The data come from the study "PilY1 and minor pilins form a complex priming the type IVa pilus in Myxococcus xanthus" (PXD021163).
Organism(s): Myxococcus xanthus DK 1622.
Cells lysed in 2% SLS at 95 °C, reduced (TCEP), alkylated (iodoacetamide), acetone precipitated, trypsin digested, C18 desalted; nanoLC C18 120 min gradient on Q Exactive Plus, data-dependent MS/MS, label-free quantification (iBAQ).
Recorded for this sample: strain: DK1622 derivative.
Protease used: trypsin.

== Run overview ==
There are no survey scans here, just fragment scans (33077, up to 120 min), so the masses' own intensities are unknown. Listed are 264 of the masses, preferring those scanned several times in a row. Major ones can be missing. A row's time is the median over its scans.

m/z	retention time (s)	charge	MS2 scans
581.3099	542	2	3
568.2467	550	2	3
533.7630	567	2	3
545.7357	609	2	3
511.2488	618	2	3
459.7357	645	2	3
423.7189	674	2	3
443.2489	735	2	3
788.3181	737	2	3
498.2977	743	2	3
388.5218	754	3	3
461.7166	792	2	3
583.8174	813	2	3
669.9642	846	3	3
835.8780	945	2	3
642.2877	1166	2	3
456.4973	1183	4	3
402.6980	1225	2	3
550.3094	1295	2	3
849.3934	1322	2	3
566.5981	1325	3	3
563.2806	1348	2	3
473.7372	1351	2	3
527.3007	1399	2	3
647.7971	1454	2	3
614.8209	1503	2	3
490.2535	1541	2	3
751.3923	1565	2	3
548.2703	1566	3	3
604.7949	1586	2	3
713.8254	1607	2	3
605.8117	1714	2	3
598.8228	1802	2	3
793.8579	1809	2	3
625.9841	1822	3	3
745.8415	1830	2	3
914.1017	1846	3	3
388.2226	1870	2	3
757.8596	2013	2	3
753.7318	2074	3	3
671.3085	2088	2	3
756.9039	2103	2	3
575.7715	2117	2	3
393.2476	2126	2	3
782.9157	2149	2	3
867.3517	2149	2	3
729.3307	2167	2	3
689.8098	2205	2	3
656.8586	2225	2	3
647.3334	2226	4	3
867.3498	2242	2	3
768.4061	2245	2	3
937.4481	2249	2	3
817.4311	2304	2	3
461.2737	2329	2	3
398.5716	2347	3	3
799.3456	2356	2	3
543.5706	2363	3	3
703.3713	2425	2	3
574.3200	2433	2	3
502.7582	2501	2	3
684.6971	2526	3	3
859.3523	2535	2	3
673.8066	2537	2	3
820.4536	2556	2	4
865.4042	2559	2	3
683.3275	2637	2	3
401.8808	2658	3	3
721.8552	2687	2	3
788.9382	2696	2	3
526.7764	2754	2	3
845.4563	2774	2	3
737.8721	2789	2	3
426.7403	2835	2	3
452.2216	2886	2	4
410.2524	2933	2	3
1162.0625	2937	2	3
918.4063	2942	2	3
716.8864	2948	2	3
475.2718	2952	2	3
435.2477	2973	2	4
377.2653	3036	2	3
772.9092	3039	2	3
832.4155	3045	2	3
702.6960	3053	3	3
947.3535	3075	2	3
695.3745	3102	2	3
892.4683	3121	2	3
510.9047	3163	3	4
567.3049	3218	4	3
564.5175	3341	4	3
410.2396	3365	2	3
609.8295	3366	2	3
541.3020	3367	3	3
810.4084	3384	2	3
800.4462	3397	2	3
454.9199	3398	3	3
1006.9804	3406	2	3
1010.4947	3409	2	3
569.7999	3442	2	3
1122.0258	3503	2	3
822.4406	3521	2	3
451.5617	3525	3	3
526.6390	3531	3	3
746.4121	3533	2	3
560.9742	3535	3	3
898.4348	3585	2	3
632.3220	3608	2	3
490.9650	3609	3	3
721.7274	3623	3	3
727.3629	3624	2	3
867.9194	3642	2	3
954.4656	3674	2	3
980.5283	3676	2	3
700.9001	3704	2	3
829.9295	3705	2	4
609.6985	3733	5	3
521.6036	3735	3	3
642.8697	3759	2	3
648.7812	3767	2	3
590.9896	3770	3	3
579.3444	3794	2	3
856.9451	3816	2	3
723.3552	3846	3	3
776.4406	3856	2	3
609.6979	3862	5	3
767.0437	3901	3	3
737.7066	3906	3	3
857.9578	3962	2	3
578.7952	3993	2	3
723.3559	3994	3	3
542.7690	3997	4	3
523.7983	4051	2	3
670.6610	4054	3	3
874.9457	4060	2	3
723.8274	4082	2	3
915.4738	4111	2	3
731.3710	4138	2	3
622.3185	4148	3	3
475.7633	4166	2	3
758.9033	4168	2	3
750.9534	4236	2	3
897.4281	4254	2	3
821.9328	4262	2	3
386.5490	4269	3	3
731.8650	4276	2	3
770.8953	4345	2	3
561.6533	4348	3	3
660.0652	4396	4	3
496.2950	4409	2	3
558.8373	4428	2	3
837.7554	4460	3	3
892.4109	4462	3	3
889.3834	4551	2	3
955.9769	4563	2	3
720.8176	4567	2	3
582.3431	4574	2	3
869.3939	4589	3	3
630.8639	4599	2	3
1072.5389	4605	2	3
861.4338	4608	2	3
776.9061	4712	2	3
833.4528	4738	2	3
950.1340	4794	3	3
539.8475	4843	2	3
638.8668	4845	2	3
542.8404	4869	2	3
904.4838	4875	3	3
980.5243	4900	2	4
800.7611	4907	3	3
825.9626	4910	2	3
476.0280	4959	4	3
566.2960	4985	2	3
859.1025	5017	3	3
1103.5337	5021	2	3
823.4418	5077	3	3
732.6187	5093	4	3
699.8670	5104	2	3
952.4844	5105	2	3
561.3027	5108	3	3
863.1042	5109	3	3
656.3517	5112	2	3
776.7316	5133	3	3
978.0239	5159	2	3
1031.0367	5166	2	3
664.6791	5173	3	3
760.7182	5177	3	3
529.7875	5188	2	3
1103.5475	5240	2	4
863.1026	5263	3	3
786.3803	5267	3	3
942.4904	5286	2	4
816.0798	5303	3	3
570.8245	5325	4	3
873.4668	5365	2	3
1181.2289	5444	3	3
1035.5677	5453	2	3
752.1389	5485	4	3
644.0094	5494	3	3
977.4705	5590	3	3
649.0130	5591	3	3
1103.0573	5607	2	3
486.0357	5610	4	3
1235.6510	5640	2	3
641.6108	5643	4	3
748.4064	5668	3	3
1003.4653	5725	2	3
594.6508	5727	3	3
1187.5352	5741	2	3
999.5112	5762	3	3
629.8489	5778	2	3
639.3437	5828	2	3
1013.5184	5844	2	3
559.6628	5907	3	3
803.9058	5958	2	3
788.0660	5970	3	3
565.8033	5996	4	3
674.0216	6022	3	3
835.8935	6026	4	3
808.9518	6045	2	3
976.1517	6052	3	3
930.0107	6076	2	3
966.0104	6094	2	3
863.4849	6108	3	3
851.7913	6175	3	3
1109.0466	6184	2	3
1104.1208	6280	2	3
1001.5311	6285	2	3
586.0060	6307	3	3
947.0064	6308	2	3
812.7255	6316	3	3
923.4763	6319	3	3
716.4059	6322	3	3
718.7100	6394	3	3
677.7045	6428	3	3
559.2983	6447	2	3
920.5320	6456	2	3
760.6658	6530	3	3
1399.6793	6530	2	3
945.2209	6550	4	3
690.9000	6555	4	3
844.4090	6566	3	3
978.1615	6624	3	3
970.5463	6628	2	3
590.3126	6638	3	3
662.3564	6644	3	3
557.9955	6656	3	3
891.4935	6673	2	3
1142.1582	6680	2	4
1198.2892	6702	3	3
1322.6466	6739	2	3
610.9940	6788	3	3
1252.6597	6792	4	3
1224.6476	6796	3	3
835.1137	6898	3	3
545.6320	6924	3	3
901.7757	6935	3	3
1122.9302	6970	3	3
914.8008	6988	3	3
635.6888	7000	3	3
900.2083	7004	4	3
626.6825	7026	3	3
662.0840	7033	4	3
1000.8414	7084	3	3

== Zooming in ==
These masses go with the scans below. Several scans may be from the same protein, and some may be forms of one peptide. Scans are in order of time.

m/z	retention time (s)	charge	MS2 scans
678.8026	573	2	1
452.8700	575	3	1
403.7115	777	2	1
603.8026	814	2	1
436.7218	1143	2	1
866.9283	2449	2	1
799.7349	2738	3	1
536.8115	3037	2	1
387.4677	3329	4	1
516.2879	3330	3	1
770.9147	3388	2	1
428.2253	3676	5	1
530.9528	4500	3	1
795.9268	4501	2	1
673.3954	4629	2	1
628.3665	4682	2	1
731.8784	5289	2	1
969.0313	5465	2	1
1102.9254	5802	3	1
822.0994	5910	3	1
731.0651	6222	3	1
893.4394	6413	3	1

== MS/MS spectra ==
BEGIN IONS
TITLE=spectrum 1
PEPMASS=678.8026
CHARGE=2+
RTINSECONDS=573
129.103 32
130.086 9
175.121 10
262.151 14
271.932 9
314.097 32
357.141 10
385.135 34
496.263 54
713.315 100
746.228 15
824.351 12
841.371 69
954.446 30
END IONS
Likeliest peptide: EDSALQGC[Carbamidomethyl]PHSR (0.99)
Protein: NAD-dependent epimerase/dehydratase domain-containing protein (MXAN_4027, Q1D567)
Interpreted peaks: 175.121 -> y1; 262.151 -> y2; 496.263 -> y4; 713.315 -> y6; 841.371 -> y7; 954.446 -> y8; 824.351 -> y7-NH3; 314.097 -> b3-H2O; 385.135 -> b4-H2O

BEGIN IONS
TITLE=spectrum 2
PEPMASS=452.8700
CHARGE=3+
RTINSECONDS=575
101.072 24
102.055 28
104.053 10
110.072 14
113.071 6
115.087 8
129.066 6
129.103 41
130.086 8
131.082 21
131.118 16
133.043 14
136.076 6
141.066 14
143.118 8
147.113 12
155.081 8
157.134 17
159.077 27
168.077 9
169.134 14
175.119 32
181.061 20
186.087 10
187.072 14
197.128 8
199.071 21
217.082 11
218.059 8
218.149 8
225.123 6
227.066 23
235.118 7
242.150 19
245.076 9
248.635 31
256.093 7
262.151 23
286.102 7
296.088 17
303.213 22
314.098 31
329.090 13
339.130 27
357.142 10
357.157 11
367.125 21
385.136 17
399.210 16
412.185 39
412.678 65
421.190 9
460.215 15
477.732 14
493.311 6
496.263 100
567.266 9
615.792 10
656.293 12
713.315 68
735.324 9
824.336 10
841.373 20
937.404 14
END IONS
Same neutral mass as scan 1, in a different charge state and at about the same time. Recurring here: scan 1's y1, y2, y4, y6 and y7.
Likeliest peptide: EDSALQGC[Carbamidomethyl]PHSR (0.99)
Protein: NAD-dependent epimerase/dehydratase domain-containing protein (MXAN_4027, Q1D567)
Interpreted peaks: 175.119 -> y1; 262.151 -> y2; 399.210 -> y3; 496.263 -> y4; 248.635 -> y4++; 656.293 -> y5; 713.315 -> y6; 357.157 -> y6++; 841.373 -> y7; 421.190 -> y7++; 477.732 -> y8++; 245.076 -> b2; 412.185 -> y7-H2O++; 412.678 -> y7-NH3++; 227.066 -> b2-H2O; 314.098 -> b3-H2O; 385.136 -> b4-H2O; 102.055 -> a1; 217.082 -> a2; 131.082 -> SA-CO internal; 141.066 -> SA-H2O internal; 159.077 -> SA internal; 186.087 -> QG internal; 218.059 -> GC[Carbamidomethyl] internal; 235.118 -> PH internal; 242.150 -> LQ internal; 101.072 -> Q immonium; 110.072 -> H immonium; 133.043 -> C(cam) immonium

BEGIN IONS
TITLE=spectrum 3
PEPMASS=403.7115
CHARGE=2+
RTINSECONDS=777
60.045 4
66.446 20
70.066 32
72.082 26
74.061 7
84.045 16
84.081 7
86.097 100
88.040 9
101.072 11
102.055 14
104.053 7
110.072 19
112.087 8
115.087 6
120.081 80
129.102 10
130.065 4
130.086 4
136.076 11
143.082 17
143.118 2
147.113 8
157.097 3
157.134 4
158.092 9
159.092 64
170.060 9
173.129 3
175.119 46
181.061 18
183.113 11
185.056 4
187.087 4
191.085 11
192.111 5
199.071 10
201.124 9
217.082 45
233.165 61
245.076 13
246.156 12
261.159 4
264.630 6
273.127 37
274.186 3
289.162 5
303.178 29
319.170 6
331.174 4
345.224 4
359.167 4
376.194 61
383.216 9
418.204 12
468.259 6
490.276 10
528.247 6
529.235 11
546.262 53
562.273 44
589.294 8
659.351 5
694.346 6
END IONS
Likeliest peptide: FIQDGAR (0.95)
Protein: Oxidoreductase, short chain dehydrogenase/reductase family (MXAN_6869, Q1CX87)
Interpreted peaks: 175.119 -> y1; 246.156 -> y2; 303.178 -> y3; 418.204 -> y4; 546.262 -> y5; 659.351 -> y6; 261.159 -> b2; 158.092 -> y1-NH3; 528.247 -> y5-H2O; 529.235 -> y5-NH3; 264.630 -> y5-H2O++; 233.165 -> a2; 84.045 -> Q-NH3 immonium; 86.097 -> L/I immonium; 88.040 -> D immonium; 101.072 -> Q immonium; 112.087 -> R-NH3 immonium; 120.081 -> F immonium

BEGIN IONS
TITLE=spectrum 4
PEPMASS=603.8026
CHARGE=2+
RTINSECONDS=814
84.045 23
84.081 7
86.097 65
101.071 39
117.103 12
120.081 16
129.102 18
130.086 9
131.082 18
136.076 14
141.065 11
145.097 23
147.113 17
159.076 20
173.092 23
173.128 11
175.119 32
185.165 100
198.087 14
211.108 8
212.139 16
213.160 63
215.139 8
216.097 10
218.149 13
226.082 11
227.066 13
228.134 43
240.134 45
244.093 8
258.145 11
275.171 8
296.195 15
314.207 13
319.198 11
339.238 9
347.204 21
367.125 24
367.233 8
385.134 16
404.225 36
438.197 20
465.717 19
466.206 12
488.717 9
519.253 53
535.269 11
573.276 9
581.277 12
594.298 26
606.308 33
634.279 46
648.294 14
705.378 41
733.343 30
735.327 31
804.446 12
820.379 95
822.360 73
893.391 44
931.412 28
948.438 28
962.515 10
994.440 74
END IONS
Likeliest peptide: VLTASSEGDTAR (0.99)
Protein: O-antigen biosynthesis protein RfbC (rfbC, Q50864)
Interpreted peaks: 175.119 -> y1; 347.204 -> y3; 519.253 -> y5; 648.294 -> y6; 735.327 -> y7; 822.360 -> y8; 893.391 -> y9; 994.440 -> y10; 213.160 -> b2; 314.207 -> b3; 438.197 -> y9-H2O++; 488.717 -> y10-H2O++; 296.195 -> b3-H2O; 367.233 -> b4-H2O; 185.165 -> a2; 84.045 -> E-H2O immonium; 86.097 -> L/I immonium

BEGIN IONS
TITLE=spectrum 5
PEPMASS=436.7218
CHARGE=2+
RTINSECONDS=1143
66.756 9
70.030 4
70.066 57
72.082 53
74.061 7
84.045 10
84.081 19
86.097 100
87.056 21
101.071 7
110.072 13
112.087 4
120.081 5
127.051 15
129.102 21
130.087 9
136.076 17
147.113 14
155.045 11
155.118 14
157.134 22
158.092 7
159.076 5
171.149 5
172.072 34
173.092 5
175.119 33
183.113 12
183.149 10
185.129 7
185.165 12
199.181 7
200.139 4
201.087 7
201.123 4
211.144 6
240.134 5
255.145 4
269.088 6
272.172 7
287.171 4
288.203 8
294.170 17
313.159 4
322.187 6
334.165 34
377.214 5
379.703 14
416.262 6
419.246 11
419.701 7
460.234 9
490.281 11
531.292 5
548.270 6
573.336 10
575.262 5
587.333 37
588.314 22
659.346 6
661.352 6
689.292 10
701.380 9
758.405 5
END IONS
Likeliest peptide: GNNPAMLR (0.90)
Protein: NAD-dependent epimerase/dehydratase domain-containing protein (MXAN_4027, Q1D567)
Interpreted peaks: 175.119 -> y1; 288.203 -> y2; 419.246 -> y3; 490.281 -> y4; 587.333 -> y5; 294.170 -> y5++; 701.380 -> y6; 172.072 -> b2; 158.092 -> y1-NH3; 155.045 -> b2-NH3; 269.088 -> b3-NH3; 70.066 -> P immonium; 86.097 -> L/I immonium; 87.056 -> N immonium; 112.087 -> R-NH3 immonium

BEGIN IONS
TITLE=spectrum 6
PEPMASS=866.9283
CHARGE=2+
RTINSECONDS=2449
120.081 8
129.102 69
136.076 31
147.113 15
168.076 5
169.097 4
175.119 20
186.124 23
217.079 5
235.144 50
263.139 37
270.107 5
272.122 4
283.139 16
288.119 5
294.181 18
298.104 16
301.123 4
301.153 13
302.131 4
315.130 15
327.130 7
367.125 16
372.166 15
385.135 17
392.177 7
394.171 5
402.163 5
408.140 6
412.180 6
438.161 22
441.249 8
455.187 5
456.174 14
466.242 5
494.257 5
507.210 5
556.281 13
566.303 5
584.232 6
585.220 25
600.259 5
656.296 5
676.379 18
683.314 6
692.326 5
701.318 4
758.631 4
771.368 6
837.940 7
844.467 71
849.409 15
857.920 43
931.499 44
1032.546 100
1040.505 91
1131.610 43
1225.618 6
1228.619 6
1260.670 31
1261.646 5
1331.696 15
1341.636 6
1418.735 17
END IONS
Likeliest peptide: QGESAEVTSPAPIQYR (0.99)
Protein: O-antigen biosynthesis protein RfbC (rfbC, Q50864)
Interpreted peaks: 175.119 -> y1; 466.242 -> y3; 676.379 -> y5; 844.467 -> y7; 931.499 -> y8; 1032.546 -> y9; 1131.610 -> y10; 1260.670 -> y11; 1331.696 -> y12; 1418.735 -> y13; 315.130 -> b3; 402.163 -> b4; 701.318 -> b7; 168.076 -> b2-H2O; 298.104 -> b3-NH3; 385.135 -> b4-NH3; 455.187 -> b5-H2O; 456.174 -> b5-NH3; 584.232 -> b6-H2O; 585.220 -> b6-NH3; 857.920 -> parent-H2O++; 169.097 -> PA internal; 270.107 -> ESA-H2O internal; 288.119 -> ESA internal; 136.076 -> Y immonium

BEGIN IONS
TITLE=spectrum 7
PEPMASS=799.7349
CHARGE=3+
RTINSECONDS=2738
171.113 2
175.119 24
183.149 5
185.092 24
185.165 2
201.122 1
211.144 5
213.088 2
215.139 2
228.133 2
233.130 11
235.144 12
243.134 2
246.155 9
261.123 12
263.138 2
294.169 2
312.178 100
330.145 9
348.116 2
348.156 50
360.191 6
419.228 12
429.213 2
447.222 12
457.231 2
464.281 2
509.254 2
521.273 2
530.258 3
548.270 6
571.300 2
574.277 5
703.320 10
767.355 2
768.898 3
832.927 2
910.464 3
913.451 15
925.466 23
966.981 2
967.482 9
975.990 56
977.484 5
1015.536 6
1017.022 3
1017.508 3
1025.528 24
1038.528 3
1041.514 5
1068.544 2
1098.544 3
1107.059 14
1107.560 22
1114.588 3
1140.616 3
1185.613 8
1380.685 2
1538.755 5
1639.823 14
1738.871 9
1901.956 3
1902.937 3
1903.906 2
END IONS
Likeliest peptide: SPYVTGQQRPIEQPIEFDHR (0.99)
Protein: Cytochrome c (MXAN_6078, Q1CZG0)
Interpreted peaks: 175.119 -> y1; 312.178 -> y2; 574.277 -> y4; 703.320 -> y5; 913.451 -> y7; 457.231 -> y7++; 1041.514 -> y8; 1380.685 -> y11; 768.898 -> y12++; 832.927 -> y13++; 925.466 -> y15++; 975.990 -> y16++; 1025.528 -> y17++; 1107.059 -> y18++; 185.092 -> b2; 348.156 -> b3; 447.222 -> b4; 548.270 -> b5; 1017.508 -> b9; 509.254 -> b9++; 294.169 -> y2-H2O; 966.981 -> y16-H2O++; 967.482 -> y16-NH3++; 1017.022 -> y17-NH3++; 1098.544 -> y18-NH3++; 330.145 -> b3-H2O; 429.213 -> b4-H2O; 530.258 -> b5-H2O; 977.484 -> b17-NH3++; 419.228 -> a4; 183.149 -> PI-CO internal; 201.122 -> VT internal; 211.144 -> PI internal; 215.139 -> IE-CO internal; 233.130 -> PY-CO internal; 235.144 -> YV-CO internal; 243.134 -> IE internal; 261.123 -> PY internal; 263.138 -> YV internal; 360.191 -> PYV internal; 1107.560 -> y18++ iso1

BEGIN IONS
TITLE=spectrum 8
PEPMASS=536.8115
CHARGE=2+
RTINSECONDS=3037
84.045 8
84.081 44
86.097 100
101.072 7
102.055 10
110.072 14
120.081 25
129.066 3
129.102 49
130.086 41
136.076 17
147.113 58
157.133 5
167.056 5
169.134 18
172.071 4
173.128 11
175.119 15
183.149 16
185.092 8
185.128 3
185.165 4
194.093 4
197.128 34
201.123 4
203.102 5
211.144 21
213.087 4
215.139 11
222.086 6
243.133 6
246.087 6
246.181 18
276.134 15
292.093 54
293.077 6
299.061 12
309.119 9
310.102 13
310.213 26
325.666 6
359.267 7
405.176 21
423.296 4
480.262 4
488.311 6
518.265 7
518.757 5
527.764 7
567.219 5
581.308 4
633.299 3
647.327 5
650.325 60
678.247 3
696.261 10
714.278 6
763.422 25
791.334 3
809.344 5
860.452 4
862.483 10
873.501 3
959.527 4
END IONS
Likeliest peptide: LPVLPAGSYR (0.99)
Protein: LysM domain protein (MXAN_2062, Q1DAN2)
Interpreted peaks: 175.119 -> y1; 650.325 -> y6; 325.666 -> y6++; 862.483 -> y8; 959.527 -> y9; 211.144 -> b2; 310.213 -> b3; 423.296 -> b4; 633.299 -> y6-NH3; 183.149 -> a2; 86.097 -> L/I immonium; 136.076 -> Y immonium

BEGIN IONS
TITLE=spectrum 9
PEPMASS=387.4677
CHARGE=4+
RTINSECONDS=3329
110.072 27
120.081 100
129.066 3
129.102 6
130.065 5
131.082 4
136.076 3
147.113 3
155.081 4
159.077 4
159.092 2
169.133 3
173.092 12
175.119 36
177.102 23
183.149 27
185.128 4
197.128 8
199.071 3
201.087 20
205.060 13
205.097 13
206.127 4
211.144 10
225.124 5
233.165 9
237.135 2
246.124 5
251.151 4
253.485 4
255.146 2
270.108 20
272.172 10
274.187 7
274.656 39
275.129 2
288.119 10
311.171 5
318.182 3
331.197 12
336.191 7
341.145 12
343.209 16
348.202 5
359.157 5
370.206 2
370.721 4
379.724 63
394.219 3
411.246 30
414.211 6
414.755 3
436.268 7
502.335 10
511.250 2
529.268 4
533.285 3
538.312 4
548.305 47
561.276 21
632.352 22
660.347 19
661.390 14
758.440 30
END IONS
Likeliest peptide: AESALGFIPLHHVR (0.99)
Protein: NAD-dependent epimerase/dehydratase domain-containing protein (MXAN_4027, Q1D567)
Interpreted peaks: 175.119 -> y1; 274.187 -> y2; 411.246 -> y3; 206.127 -> y3++; 548.305 -> y4; 274.656 -> y4++; 661.390 -> y5; 331.197 -> y5++; 758.440 -> y6; 379.724 -> y6++; 253.485 -> y6+++; 436.268 -> y7++; 538.312 -> y9++; 201.087 -> b2; 288.119 -> b3; 359.157 -> b4; 394.219 -> y3-NH3; 270.108 -> b3-H2O; 341.145 -> b4-H2O; 511.250 -> b6-H2O; 173.092 -> a2; 131.082 -> SA-CO internal; 159.077 -> SA internal; 177.102 -> GF-CO internal; 183.149 -> IP-CO internal; 185.128 -> AL internal; 205.097 -> GF internal; 211.144 -> IP internal; 237.135 -> HV internal; 251.151 -> LH internal; 318.182 -> LGF internal; 348.202 -> PLH internal; 110.072 -> H immonium; 120.081 -> F immonium

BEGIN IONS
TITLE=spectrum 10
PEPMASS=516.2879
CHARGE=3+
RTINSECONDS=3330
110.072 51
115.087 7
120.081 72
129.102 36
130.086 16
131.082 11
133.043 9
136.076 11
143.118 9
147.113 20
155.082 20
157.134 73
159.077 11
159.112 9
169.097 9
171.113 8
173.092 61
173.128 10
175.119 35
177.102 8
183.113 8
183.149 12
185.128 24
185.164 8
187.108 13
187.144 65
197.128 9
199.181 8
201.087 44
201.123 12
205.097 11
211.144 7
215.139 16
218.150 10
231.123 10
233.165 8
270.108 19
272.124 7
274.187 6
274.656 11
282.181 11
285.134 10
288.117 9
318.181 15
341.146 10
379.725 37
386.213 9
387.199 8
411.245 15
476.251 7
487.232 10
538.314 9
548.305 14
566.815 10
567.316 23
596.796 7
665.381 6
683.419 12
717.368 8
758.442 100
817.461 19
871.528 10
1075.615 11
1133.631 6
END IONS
The same neutral mass as scan 9, at another charge and at about the same time. Shared peaks include that scan's y1, y2, y3, y4, y4++, y6, y6++ and y9++.
Likeliest peptide: AESALGFIPLHHVR (0.99)
Protein: NAD-dependent epimerase/dehydratase domain-containing protein (MXAN_4027, Q1D567)
Interpreted peaks: 175.119 -> y1; 274.187 -> y2; 411.245 -> y3; 548.305 -> y4; 274.656 -> y4++; 758.442 -> y6; 379.725 -> y6++; 871.528 -> y7; 1075.615 -> y9; 538.314 -> y9++; 201.087 -> b2; 288.117 -> b3; 270.108 -> b3-H2O; 341.146 -> b4-H2O; 173.092 -> a2; 131.082 -> SA-CO internal; 143.118 -> LG-CO internal; 157.134 -> AL-CO internal; 159.077 -> SA internal; 171.113 -> LG internal; 177.102 -> GF-CO internal; 183.149 -> IP-CO internal; 185.128 -> AL internal; 205.097 -> GF internal; 211.144 -> IP internal; 318.181 -> LGF internal; 110.072 -> H immonium; 120.081 -> F immonium

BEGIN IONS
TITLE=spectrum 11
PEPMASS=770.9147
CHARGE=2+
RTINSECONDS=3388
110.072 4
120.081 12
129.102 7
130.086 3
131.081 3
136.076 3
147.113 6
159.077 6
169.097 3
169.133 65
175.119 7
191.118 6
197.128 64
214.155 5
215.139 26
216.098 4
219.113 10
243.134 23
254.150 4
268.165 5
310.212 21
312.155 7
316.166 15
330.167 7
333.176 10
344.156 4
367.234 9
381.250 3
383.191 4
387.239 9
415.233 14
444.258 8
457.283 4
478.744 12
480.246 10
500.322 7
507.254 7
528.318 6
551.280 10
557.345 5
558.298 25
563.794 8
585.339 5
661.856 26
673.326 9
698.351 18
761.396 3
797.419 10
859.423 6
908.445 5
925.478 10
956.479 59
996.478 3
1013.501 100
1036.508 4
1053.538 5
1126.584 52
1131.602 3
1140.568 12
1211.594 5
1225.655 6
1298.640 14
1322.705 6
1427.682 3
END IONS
Likeliest peptide: FAPVLGPSVDNPATR (0.90)
Protein: NAD-dependent epimerase/dehydratase domain-containing protein (MXAN_4027, Q1D567)
Interpreted peaks: 175.119 -> y1; 444.258 -> y4; 558.298 -> y5; 673.326 -> y6; 859.423 -> y8; 956.479 -> y9; 478.744 -> y9++; 1013.501 -> y10; 507.254 -> y10++; 1126.584 -> y11; 563.794 -> y11++; 1225.655 -> y12; 1322.705 -> y13; 661.856 -> y13++; 219.113 -> b2; 316.166 -> b3; 415.233 -> b4; 528.318 -> b5; 585.339 -> b6; 996.478 -> y10-NH3; 191.118 -> a2; 387.239 -> a4; 500.322 -> a5; 557.345 -> a6; 169.097 -> AP internal; 169.133 -> PV-CO internal; 197.128 -> PV internal; 268.165 -> APV internal; 310.212 -> PVL internal; 367.234 -> PVLG internal; 381.250 -> APVL internal; 120.081 -> F immonium
Probable second peptide in the scan: IESASQQVFAFGEK/2 at m/z 770.88, with 147.113 -> y1; 243.134 -> b2; 330.167 -> b3; 333.176 -> y3; 480.246 -> y4; 551.280 -> y5; 698.351 -> y6; 797.419 -> y7; 925.478 -> y8; 1053.538 -> y9; 1140.568 -> y10; 1298.640 -> y12; 1427.682 -> y13

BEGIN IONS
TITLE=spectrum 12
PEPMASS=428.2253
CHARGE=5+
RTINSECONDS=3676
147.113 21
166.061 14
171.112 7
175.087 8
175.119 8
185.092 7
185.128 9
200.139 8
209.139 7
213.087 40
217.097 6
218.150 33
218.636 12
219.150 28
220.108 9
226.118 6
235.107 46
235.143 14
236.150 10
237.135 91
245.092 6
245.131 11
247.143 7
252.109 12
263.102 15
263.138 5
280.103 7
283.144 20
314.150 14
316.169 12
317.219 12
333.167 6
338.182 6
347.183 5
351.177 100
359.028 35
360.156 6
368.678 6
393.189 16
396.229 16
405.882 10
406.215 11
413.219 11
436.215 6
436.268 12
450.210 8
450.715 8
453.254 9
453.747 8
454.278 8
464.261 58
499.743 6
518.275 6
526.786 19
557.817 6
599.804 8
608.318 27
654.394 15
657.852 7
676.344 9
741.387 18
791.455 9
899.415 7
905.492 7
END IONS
Likeliest peptide: VHNLPDFVYFNHSIHVAK (0.99)
Protein: Cytochrome c (MXAN_6078, Q1CZG0)
Interpreted peaks: 147.113 -> y1; 218.150 -> y2; 317.219 -> y3; 454.278 -> y4; 654.394 -> y6; 791.455 -> y7; 396.229 -> y7++; 905.492 -> y8; 453.254 -> y8++; 526.786 -> y9++; 608.318 -> y10++; 405.882 -> y10+++; 657.852 -> y11++; 237.135 -> b2; 351.177 -> b3; 464.261 -> b4; 676.344 -> b6; 200.139 -> y2-H2O; 436.268 -> y4-H2O; 518.275 -> y9-NH3++; 599.804 -> y10-NH3++; 333.167 -> b3-H2O; 209.139 -> a2; 171.112 -> VA internal; 185.092 -> PD-CO internal; 213.087 -> PD internal; 219.150 -> FV-CO internal; 235.107 -> DF-CO internal; 235.143 -> VY-CO internal; 247.143 -> FV internal; 252.109 -> HN internal; 263.102 -> DF internal; 263.138 -> VY internal; 338.182 -> HSI internal; 360.156 -> PDF internal; 406.215 -> y10+++ iso1

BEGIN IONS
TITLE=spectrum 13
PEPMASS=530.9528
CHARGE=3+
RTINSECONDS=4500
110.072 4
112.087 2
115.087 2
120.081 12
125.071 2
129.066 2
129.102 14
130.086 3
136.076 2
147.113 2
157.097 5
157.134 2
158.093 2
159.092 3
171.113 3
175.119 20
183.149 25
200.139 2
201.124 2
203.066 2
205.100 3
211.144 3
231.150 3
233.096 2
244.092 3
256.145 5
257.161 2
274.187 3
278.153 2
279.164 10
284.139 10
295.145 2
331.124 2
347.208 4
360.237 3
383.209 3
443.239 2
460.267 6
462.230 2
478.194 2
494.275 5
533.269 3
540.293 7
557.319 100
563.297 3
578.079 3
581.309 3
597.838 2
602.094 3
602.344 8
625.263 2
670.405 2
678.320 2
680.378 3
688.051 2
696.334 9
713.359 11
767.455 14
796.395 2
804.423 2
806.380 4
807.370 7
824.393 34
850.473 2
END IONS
Likeliest peptide: KAFFSDQPIPWVR (0.99)
Protein: Cytochrome c (MXAN_6078, Q1CZG0)
Interpreted peaks: 175.119 -> y1; 274.187 -> y2; 460.267 -> y3; 557.319 -> y4; 279.164 -> y4++; 670.405 -> y5; 767.455 -> y6; 200.139 -> b2; 347.208 -> b3; 494.275 -> b4; 581.309 -> b5; 696.334 -> b6; 824.393 -> b7; 158.093 -> y1-NH3; 257.161 -> y2-NH3; 443.239 -> y3-NH3; 540.293 -> y4-NH3; 563.297 -> b5-H2O; 678.320 -> b6-H2O; 806.380 -> b7-H2O; 807.370 -> b7-NH3; 796.395 -> a7; 183.149 -> PI-CO internal; 203.066 -> SD internal; 211.144 -> PI internal; 244.092 -> DQ internal; 256.145 -> PW-CO internal; 284.139 -> PW internal; 295.145 -> FF internal; 331.124 -> SDQ internal; 383.209 -> PWV internal; 478.194 -> FSDQ internal; 112.087 -> R-NH3 immonium; 120.081 -> F immonium; 159.092 -> W immonium

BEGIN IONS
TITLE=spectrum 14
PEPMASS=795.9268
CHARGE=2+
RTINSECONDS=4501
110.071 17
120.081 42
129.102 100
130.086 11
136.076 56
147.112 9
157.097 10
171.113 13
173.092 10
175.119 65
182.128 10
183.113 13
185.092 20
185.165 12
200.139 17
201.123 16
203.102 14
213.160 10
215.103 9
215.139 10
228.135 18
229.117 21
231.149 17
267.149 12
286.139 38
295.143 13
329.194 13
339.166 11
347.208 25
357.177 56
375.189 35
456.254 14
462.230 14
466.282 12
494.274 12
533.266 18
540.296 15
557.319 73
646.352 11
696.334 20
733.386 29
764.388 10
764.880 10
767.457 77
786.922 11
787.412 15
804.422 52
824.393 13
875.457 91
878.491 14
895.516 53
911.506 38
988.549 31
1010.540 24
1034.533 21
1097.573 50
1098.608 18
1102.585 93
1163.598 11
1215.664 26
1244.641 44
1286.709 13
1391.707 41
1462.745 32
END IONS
The same neutral mass as scan 13, in a different charge state and at about the same time. The peaks in common include that scan's b2, b3, b4, b6, b7, y1, y4 and y6.
Likeliest peptide: KAFFSDQPIPWVR (0.99)
Protein: Cytochrome c (MXAN_6078, Q1CZG0)
Interpreted peaks: 175.119 -> y1; 557.319 -> y4; 767.457 -> y6; 895.516 -> y7; 1010.540 -> y8; 1097.573 -> y9; 1244.641 -> y10; 1391.707 -> y11; 1462.745 -> y12; 200.139 -> b2; 347.208 -> b3; 494.274 -> b4; 696.334 -> b6; 824.393 -> b7; 1034.533 -> b9; 540.296 -> y4-NH3; 878.491 -> y7-NH3; 182.128 -> b2-H2O; 183.113 -> b2-NH3; 329.194 -> b3-H2O; 466.282 -> a4; 786.922 -> parent-H2O++; 787.412 -> parent-NH3++; 267.149 -> FF-CO internal; 295.143 -> FF internal; 120.081 -> F immonium

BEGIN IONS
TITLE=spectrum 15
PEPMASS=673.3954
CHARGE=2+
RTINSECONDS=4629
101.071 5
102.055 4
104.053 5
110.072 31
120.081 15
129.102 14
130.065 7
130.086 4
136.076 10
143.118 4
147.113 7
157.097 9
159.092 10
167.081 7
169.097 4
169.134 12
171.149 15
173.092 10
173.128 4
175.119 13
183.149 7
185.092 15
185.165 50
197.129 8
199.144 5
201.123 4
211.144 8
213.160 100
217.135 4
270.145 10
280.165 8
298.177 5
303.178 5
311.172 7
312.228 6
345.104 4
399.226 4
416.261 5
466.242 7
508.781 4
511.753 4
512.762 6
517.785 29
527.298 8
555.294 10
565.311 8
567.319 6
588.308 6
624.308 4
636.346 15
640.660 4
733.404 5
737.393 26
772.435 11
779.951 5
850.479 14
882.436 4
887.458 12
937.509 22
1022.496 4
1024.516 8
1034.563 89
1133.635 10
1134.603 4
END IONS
Likeliest peptide: LVVPSLTAVYGAR (0.99)
Protein: NAD-dependent epimerase/dehydratase domain-containing protein (MXAN_4027, Q1D567)
Interpreted peaks: 175.119 -> y1; 303.178 -> y3; 466.242 -> y4; 565.311 -> y5; 636.346 -> y6; 737.393 -> y7; 850.479 -> y8; 937.509 -> y9; 1034.563 -> y10; 517.785 -> y10++; 1133.635 -> y11; 567.319 -> y11++; 213.160 -> b2; 312.228 -> b3; 508.781 -> y10-H2O++; 185.165 -> a2; 157.097 -> PS-CO internal; 167.081 -> PS-H2O internal; 169.134 -> VP-CO internal; 171.149 -> VV-CO internal; 173.092 -> TA internal; 173.128 -> SL-CO internal; 185.092 -> PS internal; 197.129 -> VP internal; 199.144 -> VV internal; 201.123 -> SL internal; 280.165 -> PSL-H2O internal; 298.177 -> PSL internal; 399.226 -> PSLT internal; 136.076 -> Y immonium

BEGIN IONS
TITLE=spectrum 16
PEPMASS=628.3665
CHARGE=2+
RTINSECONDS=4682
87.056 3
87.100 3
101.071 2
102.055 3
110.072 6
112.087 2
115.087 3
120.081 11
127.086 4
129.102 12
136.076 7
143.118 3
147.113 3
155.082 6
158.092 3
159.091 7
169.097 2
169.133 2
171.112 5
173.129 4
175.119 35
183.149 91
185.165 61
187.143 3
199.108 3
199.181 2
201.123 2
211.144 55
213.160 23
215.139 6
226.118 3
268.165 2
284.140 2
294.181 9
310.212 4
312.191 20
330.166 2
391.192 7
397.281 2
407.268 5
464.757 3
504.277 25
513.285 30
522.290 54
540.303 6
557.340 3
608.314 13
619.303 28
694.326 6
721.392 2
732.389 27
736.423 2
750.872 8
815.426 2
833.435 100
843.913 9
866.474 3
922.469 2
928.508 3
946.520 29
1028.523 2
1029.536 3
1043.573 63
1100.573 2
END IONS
Likeliest peptide: VLPLTLDITDR (0.99)
Protein: Oxidoreductase, short chain dehydrogenase/reductase family (MXAN_6869, Q1CX87)
Interpreted peaks: 175.119 -> y1; 391.192 -> y3; 504.277 -> y4; 619.303 -> y5; 732.389 -> y6; 833.435 -> y7; 946.520 -> y8; 1043.573 -> y9; 522.290 -> y9++; 213.160 -> b2; 310.212 -> b3; 158.092 -> y1-NH3; 815.426 -> y7-H2O; 928.508 -> y8-H2O; 464.757 -> y8-H2O++; 513.285 -> y9-H2O++; 185.165 -> a2; 183.149 -> LP-CO internal; 187.143 -> LT-CO internal; 211.144 -> LP internal; 215.139 -> LT internal; 294.181 -> PLT-H2O internal; 312.191 -> PLT internal; 330.166 -> TLD internal; 540.303 -> PLTLD internal; 112.087 -> R-NH3 immonium

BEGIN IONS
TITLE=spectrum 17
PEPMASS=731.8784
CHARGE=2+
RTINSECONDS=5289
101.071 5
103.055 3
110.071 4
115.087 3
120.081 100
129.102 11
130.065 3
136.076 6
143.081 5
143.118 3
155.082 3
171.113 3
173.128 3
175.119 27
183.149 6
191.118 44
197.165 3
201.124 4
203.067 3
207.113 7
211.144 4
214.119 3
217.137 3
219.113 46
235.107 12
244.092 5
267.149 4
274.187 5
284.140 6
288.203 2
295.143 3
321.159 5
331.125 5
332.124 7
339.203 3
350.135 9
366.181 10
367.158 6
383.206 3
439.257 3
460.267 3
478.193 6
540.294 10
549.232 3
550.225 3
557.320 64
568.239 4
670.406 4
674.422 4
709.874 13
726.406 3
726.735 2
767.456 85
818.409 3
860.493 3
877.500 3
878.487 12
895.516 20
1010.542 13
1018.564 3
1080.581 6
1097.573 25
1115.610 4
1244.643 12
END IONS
Relative to scan 13, the neutral mass is about 128.09 Da lighter. Shared peaks include that scan's y1, y2, y3, y4, y5 and y6. Shifted by that mass: scan 13's b3 to 219.113 (b2 here), b4 to 366.181 (b3 here), b6 to 568.239 (b5 here).
Likeliest peptide: AFFSDQPIPWVR (0.99)
Protein: Cytochrome c (MXAN_6078, Q1CZG0)
Interpreted peaks: 175.119 -> y1; 274.187 -> y2; 460.267 -> y3; 557.320 -> y4; 670.406 -> y5; 767.456 -> y6; 895.516 -> y7; 1010.542 -> y8; 1097.573 -> y9; 1244.643 -> y10; 219.113 -> b2; 366.181 -> b3; 568.239 -> b5; 540.294 -> y4-NH3; 878.487 -> y7-NH3; 550.225 -> b5-H2O; 191.118 -> a2; 183.149 -> PI-CO internal; 203.067 -> SD internal; 207.113 -> FS-CO internal; 211.144 -> PI internal; 235.107 -> FS internal; 244.092 -> DQ internal; 267.149 -> FF-CO internal; 284.140 -> PW internal; 295.143 -> FF internal; 331.125 -> SDQ internal; 332.124 -> FSD-H2O internal; 339.203 -> QPI internal; 350.135 -> FSD internal; 383.206 -> PWV internal; 478.193 -> FSDQ internal; 101.071 -> Q immonium; 120.081 -> F immonium

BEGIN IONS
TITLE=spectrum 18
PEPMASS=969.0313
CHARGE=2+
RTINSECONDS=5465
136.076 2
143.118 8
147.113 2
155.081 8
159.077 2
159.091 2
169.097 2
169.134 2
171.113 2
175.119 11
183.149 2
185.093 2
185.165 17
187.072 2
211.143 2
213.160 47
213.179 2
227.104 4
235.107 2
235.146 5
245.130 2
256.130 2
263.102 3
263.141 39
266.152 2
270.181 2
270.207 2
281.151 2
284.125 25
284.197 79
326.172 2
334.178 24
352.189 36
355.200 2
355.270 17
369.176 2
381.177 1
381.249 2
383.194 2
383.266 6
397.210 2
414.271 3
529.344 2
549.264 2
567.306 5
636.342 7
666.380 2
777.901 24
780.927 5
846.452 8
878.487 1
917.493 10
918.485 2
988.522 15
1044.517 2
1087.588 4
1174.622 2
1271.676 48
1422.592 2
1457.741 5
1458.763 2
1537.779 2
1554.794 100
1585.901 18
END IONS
Likeliest peptide: LVAVPGEPSVAAGMELLQR (0.99)
Protein: Neutral/alkaline non-lysosomal ceramidase N-terminal domain-containing protein (MXAN_1104, Q1DDA9)
Interpreted peaks: 175.119 -> y1; 529.344 -> y4; 846.452 -> y7; 917.493 -> y8; 988.522 -> y9; 1087.588 -> y10; 1174.622 -> y11; 1271.676 -> y12; 636.342 -> y12++; 1457.741 -> y14; 1554.794 -> y15; 777.901 -> y15++; 213.160 -> b2; 284.197 -> b3; 383.266 -> b4; 666.380 -> b7; 1537.779 -> y15-NH3; 185.165 -> a2; 355.270 -> a4; 143.118 -> VA-CO internal; 155.081 -> PG internal; 159.077 -> GE-CO internal; 171.113 -> VA internal; 185.093 -> PS internal; 187.072 -> GE internal; 227.104 -> EP internal; 270.181 -> VAV internal; 284.125 -> PGE internal; 355.200 -> PSVA internal; 381.177 -> PGEP internal; 383.194 -> VPGE internal

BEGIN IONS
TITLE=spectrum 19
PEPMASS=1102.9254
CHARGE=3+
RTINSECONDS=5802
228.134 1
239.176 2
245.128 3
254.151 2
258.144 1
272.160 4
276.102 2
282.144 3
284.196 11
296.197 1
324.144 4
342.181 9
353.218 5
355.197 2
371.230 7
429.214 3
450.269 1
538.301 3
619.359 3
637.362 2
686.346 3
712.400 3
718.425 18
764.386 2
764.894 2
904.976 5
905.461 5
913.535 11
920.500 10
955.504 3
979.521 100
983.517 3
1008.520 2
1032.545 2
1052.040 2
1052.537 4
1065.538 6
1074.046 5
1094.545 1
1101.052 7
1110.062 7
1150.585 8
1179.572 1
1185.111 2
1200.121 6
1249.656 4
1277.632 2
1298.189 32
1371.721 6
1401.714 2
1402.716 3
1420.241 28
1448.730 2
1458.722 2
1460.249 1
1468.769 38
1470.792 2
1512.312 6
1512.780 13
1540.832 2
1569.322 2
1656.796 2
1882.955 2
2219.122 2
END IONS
Likeliest peptide: VALSPPFPVVVAGYTPPRPEAEQADVPLYAR (0.99)
Protein: Neutral/alkaline non-lysosomal ceramidase N-terminal domain-containing protein (MXAN_1104, Q1DDA9)
Interpreted peaks: 619.359 -> y5; 718.425 -> y6; 1032.545 -> y9; 1458.722 -> y13; 904.976 -> y16++; 955.504 -> y17++; 1065.538 -> y19++; 1101.052 -> y20++; 1150.585 -> y21++; 1200.121 -> y22++; 1249.656 -> y23++; 1298.189 -> y24++; 1371.721 -> y25++; 1420.241 -> y26++; 1468.769 -> y27++; 1008.520 -> y28+++; 284.196 -> b3; 371.230 -> b4; 712.400 -> b7; 1460.249 -> y27-NH3++; 353.218 -> b4-H2O; 450.269 -> b5-H2O; 228.134 -> VAG internal; 245.128 -> PF internal; 254.151 -> ALS-H2O internal; 272.160 -> ALS internal; 282.144 -> SPP internal; 296.197 -> PVV internal; 342.181 -> PPF internal; 429.214 -> SPPF internal; 538.301 -> PPFPV internal

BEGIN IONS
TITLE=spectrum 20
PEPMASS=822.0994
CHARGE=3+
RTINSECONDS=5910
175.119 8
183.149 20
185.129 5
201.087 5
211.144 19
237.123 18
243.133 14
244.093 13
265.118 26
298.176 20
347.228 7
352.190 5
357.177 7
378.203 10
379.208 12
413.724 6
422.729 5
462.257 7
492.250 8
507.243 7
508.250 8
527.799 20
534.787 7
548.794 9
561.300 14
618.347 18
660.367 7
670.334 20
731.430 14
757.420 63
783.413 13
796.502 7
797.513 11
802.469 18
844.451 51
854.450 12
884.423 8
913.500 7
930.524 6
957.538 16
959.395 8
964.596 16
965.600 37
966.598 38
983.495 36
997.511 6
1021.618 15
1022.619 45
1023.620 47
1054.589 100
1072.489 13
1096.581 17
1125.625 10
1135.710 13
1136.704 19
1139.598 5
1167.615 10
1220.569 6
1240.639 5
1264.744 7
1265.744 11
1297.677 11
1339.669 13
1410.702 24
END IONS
Likeliest peptide: VSGFAHALAELAGDAPLSPVGETVR (0.99)
Protein: Neutral/alkaline non-lysosomal ceramidase N-terminal domain-containing protein (MXAN_1104, Q1DDA9)
Interpreted peaks: 175.119 -> y1; 561.300 -> y5; 660.367 -> y6; 757.420 -> y7; 844.451 -> y8; 422.729 -> y8++; 957.538 -> y9; 1054.589 -> y10; 527.799 -> y10++; 1125.625 -> y11; 1297.677 -> y13; 1139.598 -> y23++; 670.334 -> b7; 783.413 -> b8; 854.450 -> b9; 983.495 -> b10; 492.250 -> b10++; 1096.581 -> b11; 548.794 -> b11++; 1167.615 -> b12; 1339.669 -> b14; 1410.702 -> b15; 413.724 -> y8-H2O++; 183.149 -> PL-CO internal; 185.129 -> AL internal; 201.087 -> AE internal; 211.144 -> PL internal; 243.133 -> EL internal; 244.093 -> AGD internal; 298.176 -> PLS internal; 357.177 -> LAGD internal
Probable second peptide in the scan: TYLELGPAPILAGIGR/2 at m/z 820.97, with 265.118 -> b2; 378.203 -> b3; 507.243 -> b4; 796.502 -> y8; 964.596 -> y10; 1021.618 -> y11

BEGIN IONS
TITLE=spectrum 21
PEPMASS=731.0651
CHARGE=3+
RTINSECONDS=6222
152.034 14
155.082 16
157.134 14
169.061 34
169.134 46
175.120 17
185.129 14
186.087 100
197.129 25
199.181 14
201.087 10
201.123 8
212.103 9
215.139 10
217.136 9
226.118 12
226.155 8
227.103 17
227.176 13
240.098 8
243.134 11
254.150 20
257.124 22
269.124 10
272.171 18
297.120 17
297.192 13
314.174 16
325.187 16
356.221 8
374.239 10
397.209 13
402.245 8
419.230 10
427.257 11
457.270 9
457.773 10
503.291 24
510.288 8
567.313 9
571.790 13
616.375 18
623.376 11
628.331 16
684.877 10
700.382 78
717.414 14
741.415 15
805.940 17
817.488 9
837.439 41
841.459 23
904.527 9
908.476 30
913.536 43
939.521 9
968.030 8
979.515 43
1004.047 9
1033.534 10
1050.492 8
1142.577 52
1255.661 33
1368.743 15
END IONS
Likeliest peptide: GQAGPVAELLLYAAHPTMVPR (0.99)
Protein: Neutral/alkaline non-lysosomal ceramidase N-terminal domain-containing protein (MXAN_1104, Q1DDA9)
Interpreted peaks: 175.120 -> y1; 272.171 -> y2; 700.382 -> y6; 837.439 -> y7; 908.476 -> y8; 979.515 -> y9; 1142.577 -> y10; 571.790 -> y10++; 1255.661 -> y11; 628.331 -> y11++; 1368.743 -> y12; 684.877 -> y12++; 741.415 -> y13++; 805.940 -> y14++; 841.459 -> y15++; 939.521 -> y17++; 968.030 -> y18++; 186.087 -> b2; 257.124 -> b3; 243.134 -> y4-NH3++; 169.061 -> b2-NH3; 240.098 -> b3-NH3; 297.120 -> b4-NH3; 155.082 -> GP internal; 169.134 -> PV-CO internal; 197.129 -> PV internal; 201.087 -> AE internal; 226.118 -> AGP internal; 254.150 -> GPV internal; 325.187 -> AGPV internal; 356.221 -> ELL internal; 397.209 -> PVAE internal; 419.230 -> LYAA internal; 427.257 -> AELL internal; 510.288 -> PVAEL internal; 623.376 -> PVAELL internal
Probable second peptide in the scan: LIMQYASENLIPVTLELGGK/3 at m/z 730.40, with 227.176 -> b2; 374.239 -> y4; 717.414 -> y7; 913.536 -> y9; 1050.492 -> b9

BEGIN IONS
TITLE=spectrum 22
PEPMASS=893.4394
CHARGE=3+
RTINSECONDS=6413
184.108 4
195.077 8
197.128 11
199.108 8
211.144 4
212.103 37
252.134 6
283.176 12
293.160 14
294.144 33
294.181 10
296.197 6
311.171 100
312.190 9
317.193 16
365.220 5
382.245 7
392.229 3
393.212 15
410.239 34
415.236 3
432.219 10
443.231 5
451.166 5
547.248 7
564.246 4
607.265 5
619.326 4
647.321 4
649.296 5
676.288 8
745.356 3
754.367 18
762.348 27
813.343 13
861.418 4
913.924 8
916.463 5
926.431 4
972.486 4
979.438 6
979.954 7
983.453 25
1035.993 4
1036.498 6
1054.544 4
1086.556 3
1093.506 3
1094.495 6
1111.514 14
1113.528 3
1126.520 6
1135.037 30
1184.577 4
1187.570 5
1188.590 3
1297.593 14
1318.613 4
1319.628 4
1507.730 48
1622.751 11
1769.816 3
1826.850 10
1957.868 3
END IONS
Likeliest peptide: NPVVPTLMGFDPLWQGLHEDDAAR (0.99)
Protein: NAD-dependent epimerase/dehydratase domain-containing protein (MXAN_4027, Q1D567)
Interpreted peaks: 317.193 -> y3; 432.219 -> y4; 547.248 -> y5; 676.288 -> y6; 813.343 -> y7; 926.431 -> y8; 983.453 -> y9; 1111.514 -> y10; 1297.593 -> y11; 649.296 -> y11++; 1507.730 -> y13; 754.367 -> y13++; 1622.751 -> y14; 1769.816 -> y15; 1826.850 -> y16; 913.924 -> y16++; 1957.868 -> y17; 979.438 -> y17++; 1035.993 -> y18++; 1135.037 -> y20++; 1184.577 -> y21++; 212.103 -> b2; 311.171 -> b3; 410.239 -> b4; 1093.506 -> y10-H2O; 1094.495 -> y10-NH3; 745.356 -> y13-H2O++; 1126.520 -> y20-NH3++; 195.077 -> b2-NH3; 293.160 -> b3-H2O; 294.144 -> b3-NH3; 392.229 -> b4-H2O; 393.212 -> b4-NH3; 184.108 -> a2; 283.176 -> a3; 382.245 -> a4; 197.128 -> PV internal; 199.108 -> PT internal; 211.144 -> PL internal; 294.181 -> PTL-H2O internal; 296.197 -> PVV internal; 312.190 -> PTL internal; 443.231 -> PTLM internal; 451.166 -> MGFD internal; 647.321 -> PTLMGF internal; 1036.498 -> y18++ iso1

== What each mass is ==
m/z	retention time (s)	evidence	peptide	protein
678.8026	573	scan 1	EDSALQGC[Carbamidomethyl]PHSR	NAD-dependent epimerase/dehydratase domain-containing protein (Q1D567)
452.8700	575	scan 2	EDSALQGC[Carbamidomethyl]PHSR	NAD-dependent epimerase/dehydratase domain-containing protein (Q1D567)
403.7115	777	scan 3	FIQDGAR	Oxidoreductase, short chain dehydrogenase/reductase family (Q1CX87)
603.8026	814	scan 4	VLTASSEGDTAR	rfbC
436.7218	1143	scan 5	GNNPAMLR	NAD-dependent epimerase/dehydratase domain-containing protein (Q1D567)
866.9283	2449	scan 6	QGESAEVTSPAPIQYR	rfbC
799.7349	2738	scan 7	SPYVTGQQRPIEQPIEFDHR	Cytochrome c (Q1CZG0)
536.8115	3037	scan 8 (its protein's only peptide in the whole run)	LPVLPAGSYR	LysM domain protein (Q1DAN2) (rests on one peptide)
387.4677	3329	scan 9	AESALGFIPLHHVR	NAD-dependent epimerase/dehydratase domain-containing protein (Q1D567)
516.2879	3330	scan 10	AESALGFIPLHHVR	NAD-dependent epimerase/dehydratase domain-containing protein (Q1D567)
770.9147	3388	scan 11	FAPVLGPSVDNPATR	NAD-dependent epimerase/dehydratase domain-containing protein (Q1D567)
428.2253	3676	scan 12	VHNLPDFVYFNHSIHVAK	Cytochrome c (Q1CZG0)
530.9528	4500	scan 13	KAFFSDQPIPWVR	Cytochrome c (Q1CZG0)
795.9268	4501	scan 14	KAFFSDQPIPWVR	Cytochrome c (Q1CZG0)
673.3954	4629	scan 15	LVVPSLTAVYGAR	NAD-dependent epimerase/dehydratase domain-containing protein (Q1D567)
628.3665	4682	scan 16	VLPLTLDITDR	Oxidoreductase, short chain dehydrogenase/reductase family (Q1CX87)
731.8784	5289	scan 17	AFFSDQPIPWVR	Cytochrome c (Q1CZG0)
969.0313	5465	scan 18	LVAVPGEPSVAAGMELLQR	Neutral/alkaline non-lysosomal ceramidase N-terminal domain-containing protein (Q1DDA9)
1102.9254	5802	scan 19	VALSPPFPVVVAGYTPPRPEAEQADVPLYAR	Neutral/alkaline non-lysosomal ceramidase N-terminal domain-containing protein (Q1DDA9)
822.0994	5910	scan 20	VSGFAHALAELAGDAPLSPVGETVR	Neutral/alkaline non-lysosomal ceramidase N-terminal domain-containing protein (Q1DDA9)
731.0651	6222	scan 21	GQAGPVAELLLYAAHPTMVPR	Neutral/alkaline non-lysosomal ceramidase N-terminal domain-containing protein (Q1DDA9)
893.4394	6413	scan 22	NPVVPTLMGFDPLWQGLHEDDAAR	NAD-dependent epimerase/dehydratase domain-containing protein (Q1D567)

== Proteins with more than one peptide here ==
- Scans 1, 2, 5, 9, 10, 11, 15 and 22: 6 peptides of NAD-dependent epimerase/dehydratase domain-containing protein (MXAN_4027, Q1D567). These scans cover residues 119-151, 180-194, 198-221 and 298-311 of its 320 residues.
- Scans 3 and 16: 2 peptides of Oxidoreductase, short chain dehydrogenase/reductase family (MXAN_6869, Q1CX87). These scans cover residues 20-26 and 48-58 of its 249 residues.
- Scans 4 and 6: 2 peptides of O-antigen biosynthesis protein RfbC (rfbC, Q50864). These scans cover residues 380-391 and 550-565 of its 1275 residues.
- Scans 7, 12, 13, 14 and 17: 4 peptides of Cytochrome c (MXAN_6078, Q1CZG0). These scans cover residues 38-57 and 107-137 of its 220 residues.
- Scans 18, 19, 20 and 21: 4 peptides of Neutral/alkaline non-lysosomal ceramidase N-terminal domain-containing protein (MXAN_1104, Q1DDA9). These scans cover residues 59-89, 217-237, 285-309 and 360-378 of its 436 residues.